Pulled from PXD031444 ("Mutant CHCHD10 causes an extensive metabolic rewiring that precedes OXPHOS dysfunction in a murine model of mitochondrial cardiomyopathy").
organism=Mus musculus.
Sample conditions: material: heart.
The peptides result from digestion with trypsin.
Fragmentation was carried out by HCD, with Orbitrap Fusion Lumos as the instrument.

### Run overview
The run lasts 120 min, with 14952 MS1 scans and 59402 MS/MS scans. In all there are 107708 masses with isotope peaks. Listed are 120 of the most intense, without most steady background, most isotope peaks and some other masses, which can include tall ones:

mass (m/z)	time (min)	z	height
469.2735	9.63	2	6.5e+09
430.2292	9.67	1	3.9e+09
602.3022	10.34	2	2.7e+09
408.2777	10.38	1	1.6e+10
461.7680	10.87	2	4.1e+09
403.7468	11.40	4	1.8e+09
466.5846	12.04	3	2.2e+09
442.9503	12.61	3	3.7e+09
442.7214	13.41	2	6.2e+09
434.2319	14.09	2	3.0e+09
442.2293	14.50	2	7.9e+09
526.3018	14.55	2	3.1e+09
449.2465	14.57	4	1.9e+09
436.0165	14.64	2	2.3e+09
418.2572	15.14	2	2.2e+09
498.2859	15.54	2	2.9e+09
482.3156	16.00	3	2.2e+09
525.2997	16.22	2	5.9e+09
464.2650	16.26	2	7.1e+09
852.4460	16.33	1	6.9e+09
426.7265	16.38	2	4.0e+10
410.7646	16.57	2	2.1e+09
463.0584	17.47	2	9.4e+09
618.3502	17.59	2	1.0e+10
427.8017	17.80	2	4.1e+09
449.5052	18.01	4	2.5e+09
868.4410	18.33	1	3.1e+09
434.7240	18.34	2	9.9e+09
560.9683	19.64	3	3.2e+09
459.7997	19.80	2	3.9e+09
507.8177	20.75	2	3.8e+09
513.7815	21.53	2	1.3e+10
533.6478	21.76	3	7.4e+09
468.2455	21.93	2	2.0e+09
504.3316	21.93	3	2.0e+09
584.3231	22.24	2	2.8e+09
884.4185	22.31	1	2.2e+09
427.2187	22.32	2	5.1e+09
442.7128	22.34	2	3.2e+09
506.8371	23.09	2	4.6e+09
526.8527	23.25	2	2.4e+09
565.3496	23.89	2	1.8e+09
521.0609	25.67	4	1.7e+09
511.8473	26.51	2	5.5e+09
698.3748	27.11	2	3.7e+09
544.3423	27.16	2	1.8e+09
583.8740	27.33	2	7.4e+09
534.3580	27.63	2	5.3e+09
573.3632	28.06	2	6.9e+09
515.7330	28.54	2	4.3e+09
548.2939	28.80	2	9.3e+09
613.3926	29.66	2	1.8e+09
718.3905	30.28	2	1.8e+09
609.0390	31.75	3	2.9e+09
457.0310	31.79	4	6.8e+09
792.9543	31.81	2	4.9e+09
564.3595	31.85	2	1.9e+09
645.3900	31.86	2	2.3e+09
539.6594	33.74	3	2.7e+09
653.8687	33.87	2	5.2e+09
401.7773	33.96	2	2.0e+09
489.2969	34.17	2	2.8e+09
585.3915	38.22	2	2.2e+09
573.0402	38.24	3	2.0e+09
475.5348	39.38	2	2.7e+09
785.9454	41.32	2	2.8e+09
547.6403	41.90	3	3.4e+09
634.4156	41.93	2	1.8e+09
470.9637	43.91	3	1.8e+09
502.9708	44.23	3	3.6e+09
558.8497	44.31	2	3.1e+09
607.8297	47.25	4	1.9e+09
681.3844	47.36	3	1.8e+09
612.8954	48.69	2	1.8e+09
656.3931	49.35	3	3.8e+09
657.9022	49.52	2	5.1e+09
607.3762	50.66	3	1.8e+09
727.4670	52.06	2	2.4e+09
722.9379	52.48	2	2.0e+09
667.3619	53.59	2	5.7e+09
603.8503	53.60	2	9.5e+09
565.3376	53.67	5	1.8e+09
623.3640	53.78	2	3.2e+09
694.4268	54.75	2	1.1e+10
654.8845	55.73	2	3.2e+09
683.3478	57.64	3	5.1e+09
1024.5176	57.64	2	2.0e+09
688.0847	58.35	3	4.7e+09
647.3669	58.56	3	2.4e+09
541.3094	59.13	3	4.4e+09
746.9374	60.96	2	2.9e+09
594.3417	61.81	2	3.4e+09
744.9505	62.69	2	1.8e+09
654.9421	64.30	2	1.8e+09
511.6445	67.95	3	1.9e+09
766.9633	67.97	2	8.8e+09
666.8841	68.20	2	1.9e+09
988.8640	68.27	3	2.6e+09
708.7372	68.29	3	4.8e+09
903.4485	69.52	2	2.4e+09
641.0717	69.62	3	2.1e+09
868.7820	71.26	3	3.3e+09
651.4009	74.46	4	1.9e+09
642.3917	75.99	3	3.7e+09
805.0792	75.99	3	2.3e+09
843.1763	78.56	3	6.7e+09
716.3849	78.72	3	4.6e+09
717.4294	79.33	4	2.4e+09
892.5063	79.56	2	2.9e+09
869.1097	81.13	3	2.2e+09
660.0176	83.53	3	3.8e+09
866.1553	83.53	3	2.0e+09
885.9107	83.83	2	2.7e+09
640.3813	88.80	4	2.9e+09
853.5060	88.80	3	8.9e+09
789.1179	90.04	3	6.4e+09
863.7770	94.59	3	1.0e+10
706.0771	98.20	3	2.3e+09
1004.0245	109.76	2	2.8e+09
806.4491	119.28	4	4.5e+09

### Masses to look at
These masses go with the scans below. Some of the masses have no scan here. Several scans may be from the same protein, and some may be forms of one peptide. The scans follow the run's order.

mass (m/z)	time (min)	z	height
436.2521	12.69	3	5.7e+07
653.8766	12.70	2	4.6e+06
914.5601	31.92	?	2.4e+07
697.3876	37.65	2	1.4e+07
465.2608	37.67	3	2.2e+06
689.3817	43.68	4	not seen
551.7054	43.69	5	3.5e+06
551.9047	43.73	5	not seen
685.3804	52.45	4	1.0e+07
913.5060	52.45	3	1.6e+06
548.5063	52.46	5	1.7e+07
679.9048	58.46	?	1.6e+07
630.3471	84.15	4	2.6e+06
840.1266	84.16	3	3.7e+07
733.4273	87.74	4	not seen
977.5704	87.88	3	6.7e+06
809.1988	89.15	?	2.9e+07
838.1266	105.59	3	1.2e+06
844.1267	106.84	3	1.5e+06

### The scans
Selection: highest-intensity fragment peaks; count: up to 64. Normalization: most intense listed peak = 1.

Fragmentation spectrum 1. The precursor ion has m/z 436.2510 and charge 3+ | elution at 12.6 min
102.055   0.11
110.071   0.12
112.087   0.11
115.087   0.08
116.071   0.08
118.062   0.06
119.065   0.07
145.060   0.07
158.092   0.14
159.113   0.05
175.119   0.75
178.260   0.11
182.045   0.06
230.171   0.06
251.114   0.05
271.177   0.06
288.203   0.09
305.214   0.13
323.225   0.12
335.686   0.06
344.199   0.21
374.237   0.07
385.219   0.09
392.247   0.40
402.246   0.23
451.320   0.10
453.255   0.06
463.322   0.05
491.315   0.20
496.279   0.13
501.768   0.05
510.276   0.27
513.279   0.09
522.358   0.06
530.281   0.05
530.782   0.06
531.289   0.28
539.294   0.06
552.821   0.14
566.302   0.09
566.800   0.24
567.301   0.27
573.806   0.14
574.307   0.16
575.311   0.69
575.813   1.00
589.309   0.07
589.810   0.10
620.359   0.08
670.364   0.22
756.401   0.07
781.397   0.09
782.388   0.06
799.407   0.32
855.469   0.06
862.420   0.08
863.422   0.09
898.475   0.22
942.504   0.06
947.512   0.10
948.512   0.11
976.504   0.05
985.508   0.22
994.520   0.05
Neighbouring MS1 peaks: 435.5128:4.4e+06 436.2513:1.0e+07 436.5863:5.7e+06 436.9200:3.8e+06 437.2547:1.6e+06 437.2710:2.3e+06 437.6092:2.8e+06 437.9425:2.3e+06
Assignment: (+304.21)-SVERENIR
ID confidence: secure, 99%
From: Protein FAM136A (Fam136a, Q9CR98)
Explained peaks: imm E 102.06; imm R-NH3 112.09; y1-NH3 158.09; y1 175.12; y2-NH3 271.18; y2 288.20; cleaved tag 305.21; y5-NH3++ 335.69; y5++ 344.20; y3-NH3 385.22; b1 392.25; y3 402.25; b5++ 453.26; a2 463.32; b2 491.32; b6-NH3++ 501.77; b6++ 510.28; y4-H2O 513.28; y4 531.29; b3 620.36; y5-NH3 670.36; y6-NH3 799.41; y7-NH3 898.48

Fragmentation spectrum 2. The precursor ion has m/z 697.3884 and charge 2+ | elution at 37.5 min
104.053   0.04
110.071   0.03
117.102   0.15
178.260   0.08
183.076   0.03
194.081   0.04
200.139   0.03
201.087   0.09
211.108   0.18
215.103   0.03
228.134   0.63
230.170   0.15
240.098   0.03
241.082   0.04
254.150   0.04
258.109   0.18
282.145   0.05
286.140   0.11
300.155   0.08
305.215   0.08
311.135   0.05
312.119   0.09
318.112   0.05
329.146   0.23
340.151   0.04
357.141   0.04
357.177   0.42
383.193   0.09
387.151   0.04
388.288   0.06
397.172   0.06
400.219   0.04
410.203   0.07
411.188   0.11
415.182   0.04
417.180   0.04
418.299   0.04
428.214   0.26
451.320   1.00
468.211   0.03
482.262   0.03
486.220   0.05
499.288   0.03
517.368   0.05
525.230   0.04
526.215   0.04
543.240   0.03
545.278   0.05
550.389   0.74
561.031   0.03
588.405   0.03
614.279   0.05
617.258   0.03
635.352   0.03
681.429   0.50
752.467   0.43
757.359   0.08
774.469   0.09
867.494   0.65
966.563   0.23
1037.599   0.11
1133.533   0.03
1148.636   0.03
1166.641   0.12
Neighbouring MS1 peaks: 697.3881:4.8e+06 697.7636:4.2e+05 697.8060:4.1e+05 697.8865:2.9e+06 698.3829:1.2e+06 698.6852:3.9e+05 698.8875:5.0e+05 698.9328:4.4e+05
Assignment: VQEAVDAMVK(+304.21)
ID confidence: secure, 99%
From: Protein FAM136A (Fam136a, Q9CR98)
Explained peaks: imm M 104.05; EA-H2O internal 183.08; a2 200.14; EA internal 201.09; b2-NH3 211.11; VD internal 215.10; b2 228.13; QE-H2O internal 240.10; QE internal 258.11; EAV-H2O internal 282.15; AVD internal 286.14; EAV internal 300.16; cleaved tag 305.22; QEA-H2O internal 311.14; DAM internal 318.11; QEA internal 329.15; b3-NH3 340.15; b3 357.18; a4 400.22; b4-H2O 410.20; b4-NH3 411.19; EAVD internal 415.18; VDAM internal 417.18; b4 428.21; y1 451.32; y2 550.39; y3 681.43; y4 752.47; y5 867.49; y6 966.56; y7 1037.60; y8-H2O 1148.64; y8 1166.64

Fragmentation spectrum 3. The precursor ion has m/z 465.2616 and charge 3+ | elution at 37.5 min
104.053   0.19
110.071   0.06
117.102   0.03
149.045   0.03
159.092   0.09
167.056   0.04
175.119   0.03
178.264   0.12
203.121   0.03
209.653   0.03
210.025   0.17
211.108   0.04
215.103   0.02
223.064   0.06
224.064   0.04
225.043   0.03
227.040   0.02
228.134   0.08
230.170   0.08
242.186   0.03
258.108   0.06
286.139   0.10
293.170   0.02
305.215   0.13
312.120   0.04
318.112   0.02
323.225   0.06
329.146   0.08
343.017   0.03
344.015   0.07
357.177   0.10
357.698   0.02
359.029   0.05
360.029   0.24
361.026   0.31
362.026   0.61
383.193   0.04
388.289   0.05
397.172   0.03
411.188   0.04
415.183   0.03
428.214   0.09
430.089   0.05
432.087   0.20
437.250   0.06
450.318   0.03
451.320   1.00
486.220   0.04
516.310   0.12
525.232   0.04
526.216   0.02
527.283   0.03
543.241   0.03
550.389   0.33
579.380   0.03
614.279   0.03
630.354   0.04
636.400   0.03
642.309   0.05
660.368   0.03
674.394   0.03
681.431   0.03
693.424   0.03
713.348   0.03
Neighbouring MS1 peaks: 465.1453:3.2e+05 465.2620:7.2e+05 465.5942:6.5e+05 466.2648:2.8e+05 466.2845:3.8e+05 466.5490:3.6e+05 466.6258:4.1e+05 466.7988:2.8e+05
Same neutral mass as scan 2, in a different charge state and at about the same time. Shared peaks include scan 2's b2, b3, b4, y1, y2 and y3.
Assignment: VQEAVDAMVK(+304.21)
ID confidence: secure, 99%
From: Protein FAM136A (Fam136a, Q9CR98)
Explained peaks: imm M 104.05; b2-NH3 211.11; b2 228.13; AVD internal 286.14; cleaved tag 305.22; DAM internal 318.11; QEA internal 329.15; b3 357.18; b4-NH3 411.19; EAVD internal 415.18; b4 428.21; y1 451.32; b5 527.28; y2 550.39; b6 642.31; y3 681.43; b7 713.35

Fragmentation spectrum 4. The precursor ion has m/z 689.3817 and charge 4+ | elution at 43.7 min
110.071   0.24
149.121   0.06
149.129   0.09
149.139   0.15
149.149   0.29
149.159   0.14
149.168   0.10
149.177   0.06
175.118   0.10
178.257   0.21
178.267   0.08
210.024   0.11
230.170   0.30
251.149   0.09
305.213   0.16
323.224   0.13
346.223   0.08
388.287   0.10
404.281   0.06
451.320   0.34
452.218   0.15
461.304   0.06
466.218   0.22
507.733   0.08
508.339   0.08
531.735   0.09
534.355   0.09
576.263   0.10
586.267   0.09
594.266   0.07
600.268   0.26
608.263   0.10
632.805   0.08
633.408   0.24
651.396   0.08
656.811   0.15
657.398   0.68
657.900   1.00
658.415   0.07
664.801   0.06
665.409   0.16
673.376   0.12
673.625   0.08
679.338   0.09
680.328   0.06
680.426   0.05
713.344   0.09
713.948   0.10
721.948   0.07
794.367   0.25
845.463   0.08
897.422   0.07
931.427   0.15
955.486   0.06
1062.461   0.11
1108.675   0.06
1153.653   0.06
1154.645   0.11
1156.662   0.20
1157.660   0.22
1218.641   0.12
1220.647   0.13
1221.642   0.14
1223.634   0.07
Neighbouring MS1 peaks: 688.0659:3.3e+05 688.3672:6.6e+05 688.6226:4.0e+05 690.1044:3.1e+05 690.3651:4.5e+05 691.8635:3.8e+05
Assignment: (+304.21)-C(+57.02)VDDHMHLIPTM(+15.99)TK(+304.21)K(+304.21)
ID confidence: secure, 99%
From: Protein FAM136A (Fam136a, Q9CR98)
Explained peaks: imm H 110.07; cleaved tag 305.21; y1 451.32; b5++ 466.22; b6++ 531.74; b7++ 600.27; y6-CH4SO++ 633.41; b8++ 656.81; y6++ 665.41; parent-CH4SO++++ 673.38; parent-CH4SO++++ M+1 673.63; b3 679.34; b9++ 713.34; y7++ 721.95; b4 794.37; b5 931.43; b6 1062.46

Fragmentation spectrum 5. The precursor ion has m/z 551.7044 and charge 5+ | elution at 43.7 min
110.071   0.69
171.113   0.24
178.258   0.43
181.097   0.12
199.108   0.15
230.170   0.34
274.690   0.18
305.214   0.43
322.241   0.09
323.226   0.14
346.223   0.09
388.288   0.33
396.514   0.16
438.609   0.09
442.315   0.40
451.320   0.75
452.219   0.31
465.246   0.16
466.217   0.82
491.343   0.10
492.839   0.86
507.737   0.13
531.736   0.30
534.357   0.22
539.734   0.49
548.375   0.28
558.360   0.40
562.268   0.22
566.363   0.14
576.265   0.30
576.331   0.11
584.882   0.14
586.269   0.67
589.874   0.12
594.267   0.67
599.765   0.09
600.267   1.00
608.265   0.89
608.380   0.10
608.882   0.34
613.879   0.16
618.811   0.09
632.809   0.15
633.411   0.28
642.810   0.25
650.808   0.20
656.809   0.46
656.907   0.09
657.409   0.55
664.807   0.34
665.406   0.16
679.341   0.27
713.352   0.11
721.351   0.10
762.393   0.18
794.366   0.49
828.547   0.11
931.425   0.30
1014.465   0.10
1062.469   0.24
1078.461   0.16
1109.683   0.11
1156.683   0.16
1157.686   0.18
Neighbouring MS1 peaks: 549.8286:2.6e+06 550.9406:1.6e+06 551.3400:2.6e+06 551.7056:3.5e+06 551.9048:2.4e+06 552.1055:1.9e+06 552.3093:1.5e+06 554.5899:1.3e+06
Same neutral mass as scan 4, in a different charge state and at about the same time. A modification may sit on another residue here, which would move the fragments between the two sites. Shared peaks include that scan's b3, b4, b5, b5++ and y1.
Assignment: (+304.21)-C(+57.02)VDDHM(+15.99)HLIPTMTK(+304.21)K(+304.21)
ID confidence: favoured, 80%
Close rivals: (+304.21)-C(+57.02)VDDHMHLIPTM(+15.99)TK(+304.21)K(+304.21), outside chance, 20%
From: Protein FAM136A (Fam136a, Q9CR98)
Explained peaks (first sequence): imm H 110.07; PT-CO internal 171.11; PT-H2O internal 181.10; PT internal 199.11; cleaved tag 305.21; y6+++ 438.61; y2++ 442.32; y1 451.32; b1 465.25; b5++ 466.22; y3++ 492.84; TK(+304.21) internal 534.36; b6++ 539.73; y4++ 558.36; b7++ 608.27; y5++ 608.88; y6++ 657.41; b8++ 664.81; b3 679.34; b9++ 721.35; b4 794.37; b5 931.43; b6-CH4SO 1014.47; b6 1078.46

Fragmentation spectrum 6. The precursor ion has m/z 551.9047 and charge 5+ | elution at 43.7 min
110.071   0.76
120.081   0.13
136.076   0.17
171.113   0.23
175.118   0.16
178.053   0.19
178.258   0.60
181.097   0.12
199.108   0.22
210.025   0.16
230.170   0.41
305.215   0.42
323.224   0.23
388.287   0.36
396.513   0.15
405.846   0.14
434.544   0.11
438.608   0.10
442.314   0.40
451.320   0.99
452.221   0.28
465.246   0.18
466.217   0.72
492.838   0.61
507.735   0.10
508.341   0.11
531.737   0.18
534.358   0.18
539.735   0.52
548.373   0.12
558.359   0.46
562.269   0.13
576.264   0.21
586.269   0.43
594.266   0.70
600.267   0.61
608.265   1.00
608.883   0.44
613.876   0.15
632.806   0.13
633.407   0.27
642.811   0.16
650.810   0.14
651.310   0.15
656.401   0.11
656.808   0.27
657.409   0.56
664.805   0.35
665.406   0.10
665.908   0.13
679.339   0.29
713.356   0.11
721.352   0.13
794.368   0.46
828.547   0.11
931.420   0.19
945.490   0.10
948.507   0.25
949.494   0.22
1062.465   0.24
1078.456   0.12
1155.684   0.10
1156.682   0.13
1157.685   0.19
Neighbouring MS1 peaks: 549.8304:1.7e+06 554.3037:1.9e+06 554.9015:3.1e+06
Assignment: (+304.21)-C(+57.02)VDDHM(+15.99)HLIPTMTK(+304.21)K(+304.21) via the M+1 peak
ID confidence: favoured, 75%
Close rivals: (+304.21)-C(+57.02)VDDHMH(+15.99)LIPTMTK(+304.21)K(+304.21) via the M+1 peak, outside chance, 15%; (+304.21)-C(+57.02)VDDHMHLIPTM(+15.99)TK(+304.21)K(+304.21) via the M+1 peak, outside chance, 5%
From: Protein FAM136A (Fam136a, Q9CR98)
Explained peaks (first sequence): imm H 110.07; PT-CO internal 171.11; PT-H2O internal 181.10; PT internal 199.11; cleaved tag 305.22; b7+++ 405.85; y6+++ 438.61; y2++ 442.31; y1 451.32; b1 465.25; b5++ 466.22; y3++ 492.84; TK(+304.21) internal 534.36; b6++ 539.74; y4++ 558.36; b7++ 608.27; y5++ 608.88; y6++ 657.41; b8++ 664.81; b3 679.34; b9++ 721.35; b4 794.37; b5 931.42; b6 1078.46

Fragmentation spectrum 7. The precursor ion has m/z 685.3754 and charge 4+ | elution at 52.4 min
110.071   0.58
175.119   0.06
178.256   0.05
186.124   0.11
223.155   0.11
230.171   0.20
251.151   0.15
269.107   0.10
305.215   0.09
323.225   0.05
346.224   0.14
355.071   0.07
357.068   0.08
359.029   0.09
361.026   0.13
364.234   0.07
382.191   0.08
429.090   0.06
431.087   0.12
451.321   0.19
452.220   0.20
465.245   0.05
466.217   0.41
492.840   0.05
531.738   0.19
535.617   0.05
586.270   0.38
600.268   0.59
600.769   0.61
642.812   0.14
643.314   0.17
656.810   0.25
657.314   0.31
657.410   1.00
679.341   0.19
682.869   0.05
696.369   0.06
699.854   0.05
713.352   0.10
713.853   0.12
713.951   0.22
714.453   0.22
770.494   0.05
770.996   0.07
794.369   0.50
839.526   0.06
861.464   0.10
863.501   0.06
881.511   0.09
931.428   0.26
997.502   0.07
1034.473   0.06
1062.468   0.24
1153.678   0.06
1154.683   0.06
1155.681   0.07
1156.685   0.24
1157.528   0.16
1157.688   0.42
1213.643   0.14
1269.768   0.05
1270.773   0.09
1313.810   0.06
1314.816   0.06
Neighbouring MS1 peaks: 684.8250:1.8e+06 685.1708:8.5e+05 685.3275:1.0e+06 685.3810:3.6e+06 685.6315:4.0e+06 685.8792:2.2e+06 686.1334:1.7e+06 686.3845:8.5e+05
Compared with scan 4, this peptide measures about 16.03 Da lighter. The peaks in common include scan 4's b5, b5++, b6, b6++, b7++, b8++, b9++ and y1. Shifted by that mass, divided by the ion's charge: scan 4's y6++ to 657.41, y7++ to 713.95.
Assignment: (+304.21)-C(+57.02)VDDHMHLIPTMTK(+304.21)K(+304.21)
ID confidence: probable, 90%
From: Protein FAM136A (Fam136a, Q9CR98)
Explained peaks: imm H 110.07; HL-CO internal 223.16; HL internal 251.15; HM internal 269.11; cleaved tag 305.22; HLI internal 364.23; MHL internal 382.19; y1 451.32; b1 465.25; b5++ 466.22; y3++ 492.84; b6++ 531.74; b7++ 600.27; b7++ M+1 600.77; b8++ 656.81; b8++ M+1 657.31; y6++ 657.41; b3 679.34; b9++ 713.35; b9++ M+1 713.85; y7++ 713.95; y7++ M+1 714.45; y8++ 770.49; y8++ M+1 771.00; b4 794.37; PTMTK(+304.21) internal 863.50; b5 931.43; a6 1034.47; b6 1062.47; y6 1313.81; y6 M+1 1314.82

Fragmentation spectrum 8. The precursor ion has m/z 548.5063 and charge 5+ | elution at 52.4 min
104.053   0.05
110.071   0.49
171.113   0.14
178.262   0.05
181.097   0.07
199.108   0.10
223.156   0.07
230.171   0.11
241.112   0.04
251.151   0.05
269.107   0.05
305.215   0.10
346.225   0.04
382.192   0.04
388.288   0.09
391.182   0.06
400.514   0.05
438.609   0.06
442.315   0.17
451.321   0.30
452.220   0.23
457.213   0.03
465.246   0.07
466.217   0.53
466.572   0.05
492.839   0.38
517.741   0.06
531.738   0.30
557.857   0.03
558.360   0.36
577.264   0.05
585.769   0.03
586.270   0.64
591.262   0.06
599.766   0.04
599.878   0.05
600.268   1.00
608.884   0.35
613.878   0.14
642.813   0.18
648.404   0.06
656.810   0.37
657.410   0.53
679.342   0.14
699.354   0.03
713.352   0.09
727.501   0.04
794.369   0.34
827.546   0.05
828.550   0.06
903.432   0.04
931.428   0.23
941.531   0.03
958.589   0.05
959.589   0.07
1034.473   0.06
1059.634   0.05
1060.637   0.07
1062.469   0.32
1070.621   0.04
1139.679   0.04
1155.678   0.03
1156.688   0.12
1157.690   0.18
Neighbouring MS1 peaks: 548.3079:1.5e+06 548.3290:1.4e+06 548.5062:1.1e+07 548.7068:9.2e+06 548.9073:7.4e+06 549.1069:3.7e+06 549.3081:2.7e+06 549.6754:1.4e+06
The same neutral mass as scan 7, at another charge and at about the same time. Shared peaks include scan 7's b6, b6++, b7++, b8++, b9++, y1, y3++ and y6++.
Assignment: (+304.21)-C(+57.02)VDDHMHLIPTMTK(+304.21)K(+304.21)
ID confidence: secure, 99%
From: Protein FAM136A (Fam136a, Q9CR98)
Explained peaks: imm M 104.05; imm H 110.07; PT-CO internal 171.11; PT-H2O internal 181.10; PT internal 199.11; HL-CO internal 223.16; HM-CO internal 241.11; HL internal 251.15; HM internal 269.11; cleaved tag 305.22; MHL internal 382.19; b7+++ 400.51; y6+++ 438.61; y2++ 442.32; y1 451.32; b5-H2O++ 457.21; b1 465.25; b5++ 466.22; y3++ 492.84; b6++ 531.74; y4++ 558.36; b7-H2O++ 591.26; y5-H2O++ 599.88; b7++ 600.27; y5++ 608.88; y6-H2O++ 648.40; b8++ 656.81; y6++ 657.41; b3 679.34; b9++ 713.35; b4 794.37; a5 903.43; b5 931.43; a6 1034.47; b6 1062.47

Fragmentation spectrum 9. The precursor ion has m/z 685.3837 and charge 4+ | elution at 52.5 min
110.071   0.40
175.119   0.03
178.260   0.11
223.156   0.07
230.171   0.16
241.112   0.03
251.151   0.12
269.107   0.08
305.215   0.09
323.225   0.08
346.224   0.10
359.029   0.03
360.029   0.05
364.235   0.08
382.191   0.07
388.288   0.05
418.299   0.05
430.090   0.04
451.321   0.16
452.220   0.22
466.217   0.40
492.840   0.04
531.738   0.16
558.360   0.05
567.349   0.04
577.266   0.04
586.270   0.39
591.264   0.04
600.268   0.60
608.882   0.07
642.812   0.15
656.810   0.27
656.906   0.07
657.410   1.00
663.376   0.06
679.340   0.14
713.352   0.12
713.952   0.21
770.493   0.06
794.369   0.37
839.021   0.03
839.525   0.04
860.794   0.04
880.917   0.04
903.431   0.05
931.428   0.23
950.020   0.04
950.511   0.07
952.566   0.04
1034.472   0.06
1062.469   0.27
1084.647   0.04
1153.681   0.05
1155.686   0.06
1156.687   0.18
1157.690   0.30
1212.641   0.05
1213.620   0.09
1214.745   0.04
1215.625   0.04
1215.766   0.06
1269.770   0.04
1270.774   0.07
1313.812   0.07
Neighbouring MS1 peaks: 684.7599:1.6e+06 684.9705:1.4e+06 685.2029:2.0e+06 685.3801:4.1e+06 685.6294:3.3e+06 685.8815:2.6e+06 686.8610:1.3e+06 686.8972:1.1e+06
Same neutral mass as scan 8, at another charge and at about the same time. Recurring here: that scan's b7++, b8++, b9++, y1, y3++, y4++, y5++ and y6++.
Assignment: (+304.21)-C(+57.02)VDDHMHLIPTMTK(+304.21)K(+304.21)
ID confidence: secure, 99%
From: Protein FAM136A (Fam136a, Q9CR98)
Explained peaks: imm H 110.07; HL-CO internal 223.16; HM-CO internal 241.11; HL internal 251.15; HM internal 269.11; cleaved tag 305.22; HLI internal 364.24; MHL internal 382.19; y1 451.32; b5++ 466.22; y3++ 492.84; b6++ 531.74; y4++ 558.36; b7-H2O++ 591.26; b7++ 600.27; y5++ 608.88; b8++ 656.81; y6++ 657.41; b3 679.34; b9++ 713.35; y7++ 713.95; y8++ 770.49; b4 794.37; y9++ 839.02; y9++ M+1 839.53; a5 903.43; b5 931.43; a6 1034.47; b6 1062.47; y6 1313.81

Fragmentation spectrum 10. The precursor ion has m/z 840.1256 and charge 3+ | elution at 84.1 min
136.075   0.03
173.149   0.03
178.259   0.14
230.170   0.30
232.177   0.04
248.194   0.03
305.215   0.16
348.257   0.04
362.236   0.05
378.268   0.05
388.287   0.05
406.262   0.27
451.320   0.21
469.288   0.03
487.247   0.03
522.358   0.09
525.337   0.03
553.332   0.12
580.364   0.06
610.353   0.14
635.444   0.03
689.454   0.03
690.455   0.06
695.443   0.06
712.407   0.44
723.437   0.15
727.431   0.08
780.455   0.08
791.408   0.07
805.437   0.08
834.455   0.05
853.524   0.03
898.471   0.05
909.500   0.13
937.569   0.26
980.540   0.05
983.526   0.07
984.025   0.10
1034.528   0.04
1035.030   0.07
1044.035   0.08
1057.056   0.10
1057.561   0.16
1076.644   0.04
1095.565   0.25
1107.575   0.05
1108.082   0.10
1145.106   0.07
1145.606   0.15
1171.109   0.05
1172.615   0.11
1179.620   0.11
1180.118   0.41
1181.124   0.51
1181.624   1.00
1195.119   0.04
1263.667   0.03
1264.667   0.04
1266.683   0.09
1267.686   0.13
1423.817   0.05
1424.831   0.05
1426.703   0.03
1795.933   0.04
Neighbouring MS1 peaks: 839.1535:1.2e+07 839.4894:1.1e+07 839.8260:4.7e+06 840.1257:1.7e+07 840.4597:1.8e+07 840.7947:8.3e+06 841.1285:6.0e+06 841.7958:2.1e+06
Assignment: (+304.21)-TFGLGEADC(+57.02)GLRPLFEK(+304.21)
ID confidence: secure, 99%
From: Prothrombin (F2, P19221)
Explained peaks: cleaved tag 305.22; a1 378.27; b1 406.26; y1 451.32; y5++ 469.29; C(+57.02)GLR internal 487.25; a2 525.34; b2 553.33; y2 580.36; b3 610.35; a4 695.44; y9++ 712.41; b4 723.44; y3 727.43; b5 780.46; b12++ 791.41; y11++ 805.44; parent-NH3+++ 834.46; y13++ 898.47; b6 909.50; y5 937.57; b7 980.54; y15++ 983.53; y15++ M+1 984.03; b16++ 1034.53; b16++ M+1 1035.03; y16++ 1057.06; y16++ M+1 1057.56; y6-NH3 1076.64; b8 1095.57; y9 1423.82; y9 M+1 1424.83; y13 1795.93

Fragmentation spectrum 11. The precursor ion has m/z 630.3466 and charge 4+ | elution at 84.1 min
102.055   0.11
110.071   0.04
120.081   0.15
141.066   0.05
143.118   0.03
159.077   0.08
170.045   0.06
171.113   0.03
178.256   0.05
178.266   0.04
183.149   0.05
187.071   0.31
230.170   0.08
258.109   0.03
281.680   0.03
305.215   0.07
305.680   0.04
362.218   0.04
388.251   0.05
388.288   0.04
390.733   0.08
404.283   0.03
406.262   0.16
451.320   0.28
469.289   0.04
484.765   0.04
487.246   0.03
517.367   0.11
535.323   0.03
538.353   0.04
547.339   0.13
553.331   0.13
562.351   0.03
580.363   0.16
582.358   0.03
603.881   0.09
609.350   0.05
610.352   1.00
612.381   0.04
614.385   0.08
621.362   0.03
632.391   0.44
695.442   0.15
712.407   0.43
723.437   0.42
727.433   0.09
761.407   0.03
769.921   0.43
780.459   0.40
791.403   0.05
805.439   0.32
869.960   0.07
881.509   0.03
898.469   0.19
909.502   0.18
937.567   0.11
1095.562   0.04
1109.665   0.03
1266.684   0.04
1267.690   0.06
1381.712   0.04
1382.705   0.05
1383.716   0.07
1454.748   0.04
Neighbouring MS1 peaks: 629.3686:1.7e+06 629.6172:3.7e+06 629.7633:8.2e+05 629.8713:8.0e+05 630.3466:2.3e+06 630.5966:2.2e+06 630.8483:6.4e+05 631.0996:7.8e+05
The same neutral mass as scan 10, in a different charge state and at about the same time. The peaks in common include that scan's y1, y2, y3, y5, y5++, y9++, y11++ and y13++.
Assignment: (+304.21)-TFGLGEADC(+57.02)GLRPLFEK(+304.21)
ID confidence: secure, 99%
From: Prothrombin (F2, P19221)
Explained peaks: imm E 102.06; imm F 120.08; GL-CO internal 143.12; GE-CO internal 159.08; GL internal 171.11; GE internal 187.07; GEA internal 258.11; y2-H2O++ 281.68; cleaved tag 305.22; b1 406.26; y1 451.32; y5++ 469.29; C(+57.02)GLR internal 487.25; b2-H2O 535.32; y6++ 547.34; b2 553.33; y2-H2O 562.35; y2 580.36; a3 582.36; y7++ 603.88; b3 610.35; y8++ 632.39; a4 695.44; y9++ 712.41; b4 723.44; y3 727.43; y10-NH3++ 761.41; y10++ 769.92; b5 780.46; b12++ 791.40; y11++ 805.44; y12++ 869.96; a6 881.51; y13++ 898.47; b6 909.50; y5 937.57; b8 1095.56

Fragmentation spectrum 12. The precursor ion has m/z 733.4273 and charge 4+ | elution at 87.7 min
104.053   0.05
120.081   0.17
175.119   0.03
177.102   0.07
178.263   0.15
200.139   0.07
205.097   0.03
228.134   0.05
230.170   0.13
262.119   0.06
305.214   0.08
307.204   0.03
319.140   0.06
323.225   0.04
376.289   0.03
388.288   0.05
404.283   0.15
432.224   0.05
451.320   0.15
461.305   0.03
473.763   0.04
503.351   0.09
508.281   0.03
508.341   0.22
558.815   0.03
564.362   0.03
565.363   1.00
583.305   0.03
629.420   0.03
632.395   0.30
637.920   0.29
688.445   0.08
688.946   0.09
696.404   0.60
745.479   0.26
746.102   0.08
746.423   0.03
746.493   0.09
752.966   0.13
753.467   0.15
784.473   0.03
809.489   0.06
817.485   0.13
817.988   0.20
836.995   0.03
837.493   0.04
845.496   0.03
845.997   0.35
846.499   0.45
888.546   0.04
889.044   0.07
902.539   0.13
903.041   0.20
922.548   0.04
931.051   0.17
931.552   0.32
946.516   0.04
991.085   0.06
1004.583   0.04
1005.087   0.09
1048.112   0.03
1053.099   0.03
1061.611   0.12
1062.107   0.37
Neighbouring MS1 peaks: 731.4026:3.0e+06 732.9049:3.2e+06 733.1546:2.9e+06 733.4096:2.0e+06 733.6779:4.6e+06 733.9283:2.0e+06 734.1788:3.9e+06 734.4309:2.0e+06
Assignment: (+304.21)-VVELPK(+304.21)TEEGLGFNIMGGK(+304.21)
ID confidence: secure, 99%
From: Protein lin-7 homolog C (Lin7c, O88952)
Explained peaks: imm M 104.05; imm F 120.08; GF-CO internal 177.10; NI-CO internal 200.14; GF internal 205.10; NI internal 228.13; FN internal 262.12; cleaved tag 305.21; GFN internal 319.14; a1 376.29; b1 404.28; LGFN internal 432.22; y1 451.32; b2 503.35; y2 508.34; y3 565.36; b3 632.40; b6++ 637.92; b7++ 688.45; b7++ M+1 688.95; y4 696.40; b4 745.48; b8++ 752.97; b8++ M+1 753.47; y5 809.49; b9++ 817.49; b9++ M+1 817.99; b10-H2O++ 837.00; b10-H2O++ M+1 837.49; b10++ 846.00; b10++ M+1 846.50; b11++ 902.54; b11++ M+1 903.04; b12++ 931.05; b12++ M+1 931.55; PK(+304.21)TEEG internal 946.52; b13++ 1004.58; b13++ M+1 1005.09; b14-NH3++ 1053.10; b14++ 1061.61

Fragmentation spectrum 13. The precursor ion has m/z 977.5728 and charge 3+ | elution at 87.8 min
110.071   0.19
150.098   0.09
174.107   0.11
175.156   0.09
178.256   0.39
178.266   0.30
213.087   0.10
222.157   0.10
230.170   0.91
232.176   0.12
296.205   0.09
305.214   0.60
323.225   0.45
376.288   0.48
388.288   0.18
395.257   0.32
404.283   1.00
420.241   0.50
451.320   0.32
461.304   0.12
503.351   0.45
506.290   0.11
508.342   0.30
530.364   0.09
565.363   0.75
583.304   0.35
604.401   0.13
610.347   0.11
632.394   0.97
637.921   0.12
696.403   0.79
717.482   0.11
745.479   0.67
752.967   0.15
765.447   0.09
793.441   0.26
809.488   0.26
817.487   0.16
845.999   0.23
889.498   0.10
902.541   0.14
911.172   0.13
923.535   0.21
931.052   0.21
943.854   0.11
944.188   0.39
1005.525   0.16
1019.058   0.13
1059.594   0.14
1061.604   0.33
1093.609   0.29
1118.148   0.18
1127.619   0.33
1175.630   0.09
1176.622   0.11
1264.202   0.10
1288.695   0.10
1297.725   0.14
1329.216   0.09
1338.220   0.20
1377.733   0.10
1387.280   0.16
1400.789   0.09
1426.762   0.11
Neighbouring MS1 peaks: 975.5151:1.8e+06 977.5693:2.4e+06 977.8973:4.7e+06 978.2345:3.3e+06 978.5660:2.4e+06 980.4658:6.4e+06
The same neutral mass as scan 12, at another charge and at about the same time. Recurring here: scan 12's b11++, b12++, b14++, y1, y2, y3, y4 and y5.
Assignment: (+304.21)-VVELPK(+304.21)TEEGLGFNIMGGK(+304.21)
ID confidence: secure, 99%
From: Protein lin-7 homolog C (Lin7c, O88952)
Explained peaks: cleaved tag 305.21; a1 376.29; b1 404.28; y1 451.32; b2 503.35; y2 508.34; PK(+304.21) internal 530.36; y3 565.36; a3 604.40; b3 632.39; b6++ 637.92; y4 696.40; a4 717.48; b4 745.48; b8++ 752.97; y5 809.49; b9++ 817.49; b10++ 846.00; PK(+304.21)TEE internal 889.50; b11++ 902.54; y6 923.54; b12++ 931.05; b14++ 1061.60; y15++ 1093.61; b15++ 1118.15; y8 1127.62; y18++ 1264.20; y10 1297.73; y11 1426.76

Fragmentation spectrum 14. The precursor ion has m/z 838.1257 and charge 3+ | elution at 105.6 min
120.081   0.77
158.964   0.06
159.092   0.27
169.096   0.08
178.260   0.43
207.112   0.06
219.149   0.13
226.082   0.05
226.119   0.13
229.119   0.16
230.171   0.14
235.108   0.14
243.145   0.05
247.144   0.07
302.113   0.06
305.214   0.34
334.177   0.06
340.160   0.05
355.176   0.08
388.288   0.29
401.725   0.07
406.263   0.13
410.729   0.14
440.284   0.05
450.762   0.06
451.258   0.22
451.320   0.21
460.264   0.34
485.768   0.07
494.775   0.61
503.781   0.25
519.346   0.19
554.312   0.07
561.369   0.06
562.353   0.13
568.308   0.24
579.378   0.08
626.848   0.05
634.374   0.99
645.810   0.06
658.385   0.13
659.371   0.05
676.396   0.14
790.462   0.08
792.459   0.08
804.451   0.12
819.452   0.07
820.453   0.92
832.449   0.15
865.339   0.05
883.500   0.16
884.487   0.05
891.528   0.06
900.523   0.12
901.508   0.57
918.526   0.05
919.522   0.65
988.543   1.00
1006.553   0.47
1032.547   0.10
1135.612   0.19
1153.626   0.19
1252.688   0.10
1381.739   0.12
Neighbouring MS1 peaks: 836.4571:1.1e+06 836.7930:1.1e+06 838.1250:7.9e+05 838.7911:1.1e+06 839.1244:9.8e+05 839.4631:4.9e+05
Assignment: unknown

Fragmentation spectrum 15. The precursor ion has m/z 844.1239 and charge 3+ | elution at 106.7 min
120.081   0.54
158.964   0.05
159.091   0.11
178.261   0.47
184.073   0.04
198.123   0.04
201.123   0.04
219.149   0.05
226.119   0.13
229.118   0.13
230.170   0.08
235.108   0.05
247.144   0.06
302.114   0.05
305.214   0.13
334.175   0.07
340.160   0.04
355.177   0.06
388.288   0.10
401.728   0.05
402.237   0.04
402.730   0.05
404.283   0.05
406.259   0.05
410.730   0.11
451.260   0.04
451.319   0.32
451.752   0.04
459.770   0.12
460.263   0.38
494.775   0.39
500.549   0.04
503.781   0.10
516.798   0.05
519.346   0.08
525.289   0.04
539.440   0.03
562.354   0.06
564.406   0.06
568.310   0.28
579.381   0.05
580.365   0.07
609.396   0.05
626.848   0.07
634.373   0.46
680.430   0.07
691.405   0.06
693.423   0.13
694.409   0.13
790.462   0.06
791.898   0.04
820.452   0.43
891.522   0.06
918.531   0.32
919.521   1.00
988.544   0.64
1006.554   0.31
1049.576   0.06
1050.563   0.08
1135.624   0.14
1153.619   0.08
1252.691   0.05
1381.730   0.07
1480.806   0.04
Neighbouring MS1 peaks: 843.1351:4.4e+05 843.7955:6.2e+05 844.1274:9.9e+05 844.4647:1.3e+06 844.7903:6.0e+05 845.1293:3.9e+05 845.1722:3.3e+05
Assignment: (+304.21)-TIDWVSFVEVMPQNQK(+304.21) via the M+1 peak
ID confidence: probable, 85%
From: ATP synthase peripheral stalk subunit d, mitochondrial (Atp5pd, Q9DCX2)
Explained peaks: imm F 120.08; imm W 159.09; PQ-CO internal 198.12; ID-CO internal 201.12; FV-CO internal 219.15; PQ internal 226.12; ID internal 229.12; SF internal 235.11; FV internal 247.14; DW internal 302.11; cleaved tag 305.21; VSF internal 334.18; PQN internal 340.16; y4-NH3++ 402.73; b1 406.26; y5-NH3++ 451.26; y1 451.32; y5++ 459.77; b2 519.35; y6++ 525.29; y2-NH3 562.35; y2 579.38; b3 634.37; y3 693.42; b4 820.45; a5 891.52; y5 918.53; b5 919.52; b6-H2O 988.54; b6 1006.55; y6 1049.58; b7 1153.62; b8 1252.69; b9 1381.73; b10 1480.81

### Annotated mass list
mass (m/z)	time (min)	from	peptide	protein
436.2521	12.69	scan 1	(+304.21)-SVERENIR	Fam136a
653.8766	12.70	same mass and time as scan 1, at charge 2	(+304.21)-SVERENIR	Fam136a
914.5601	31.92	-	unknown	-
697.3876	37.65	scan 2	VQEAVDAMVK(+304.21)	Fam136a
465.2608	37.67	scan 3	VQEAVDAMVK(+304.21)	Fam136a
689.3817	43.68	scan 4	(+304.21)-C(+57.02)VDDHMHLIPTM(+15.99)TK(+304.21)K(+304.21)	Fam136a
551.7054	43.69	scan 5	(+304.21)-C(+57.02)VDDHM(+15.99)HLIPTMTK(+304.21)K(+304.21) (site uncertain)	Fam136a
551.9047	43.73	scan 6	(+304.21)-C(+57.02)VDDHM(+15.99)HLIPTMTK(+304.21)K(+304.21) via the M+1 peak (site uncertain)	Fam136a
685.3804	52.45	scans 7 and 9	(+304.21)-C(+57.02)VDDHMHLIPTMTK(+304.21)K(+304.21)	Fam136a
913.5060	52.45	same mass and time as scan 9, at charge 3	(+304.21)-C(+57.02)VDDHMHLIPTMTK(+304.21)K(+304.21)	Fam136a
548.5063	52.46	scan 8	(+304.21)-C(+57.02)VDDHMHLIPTMTK(+304.21)K(+304.21)	Fam136a
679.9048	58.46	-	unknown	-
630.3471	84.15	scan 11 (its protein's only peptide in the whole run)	(+304.21)-TFGLGEADC(+57.02)GLRPLFEK(+304.21)	F2 (rests on one peptide)
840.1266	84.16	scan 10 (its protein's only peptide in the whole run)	(+304.21)-TFGLGEADC(+57.02)GLRPLFEK(+304.21)	F2 (rests on one peptide)
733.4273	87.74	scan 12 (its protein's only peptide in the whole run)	(+304.21)-VVELPK(+304.21)TEEGLGFNIMGGK(+304.21)	Lin7c (rests on one peptide)
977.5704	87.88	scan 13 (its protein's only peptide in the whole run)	(+304.21)-VVELPK(+304.21)TEEGLGFNIMGGK(+304.21)	Lin7c (rests on one peptide)
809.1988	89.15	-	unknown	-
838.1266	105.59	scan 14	unknown	-
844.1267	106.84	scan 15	(+304.21)-TIDWVSFVEVMPQNQK(+304.21) via the M+1 peak	Atp5pd

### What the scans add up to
- Scans 1, 2, 3, 4, 5, 6, 7, 8 and 9: 3 peptides of Protein FAM136A (Fam136a, Q9CR98). These scans cover residues 9-26 and 114-128 of its 138 residues.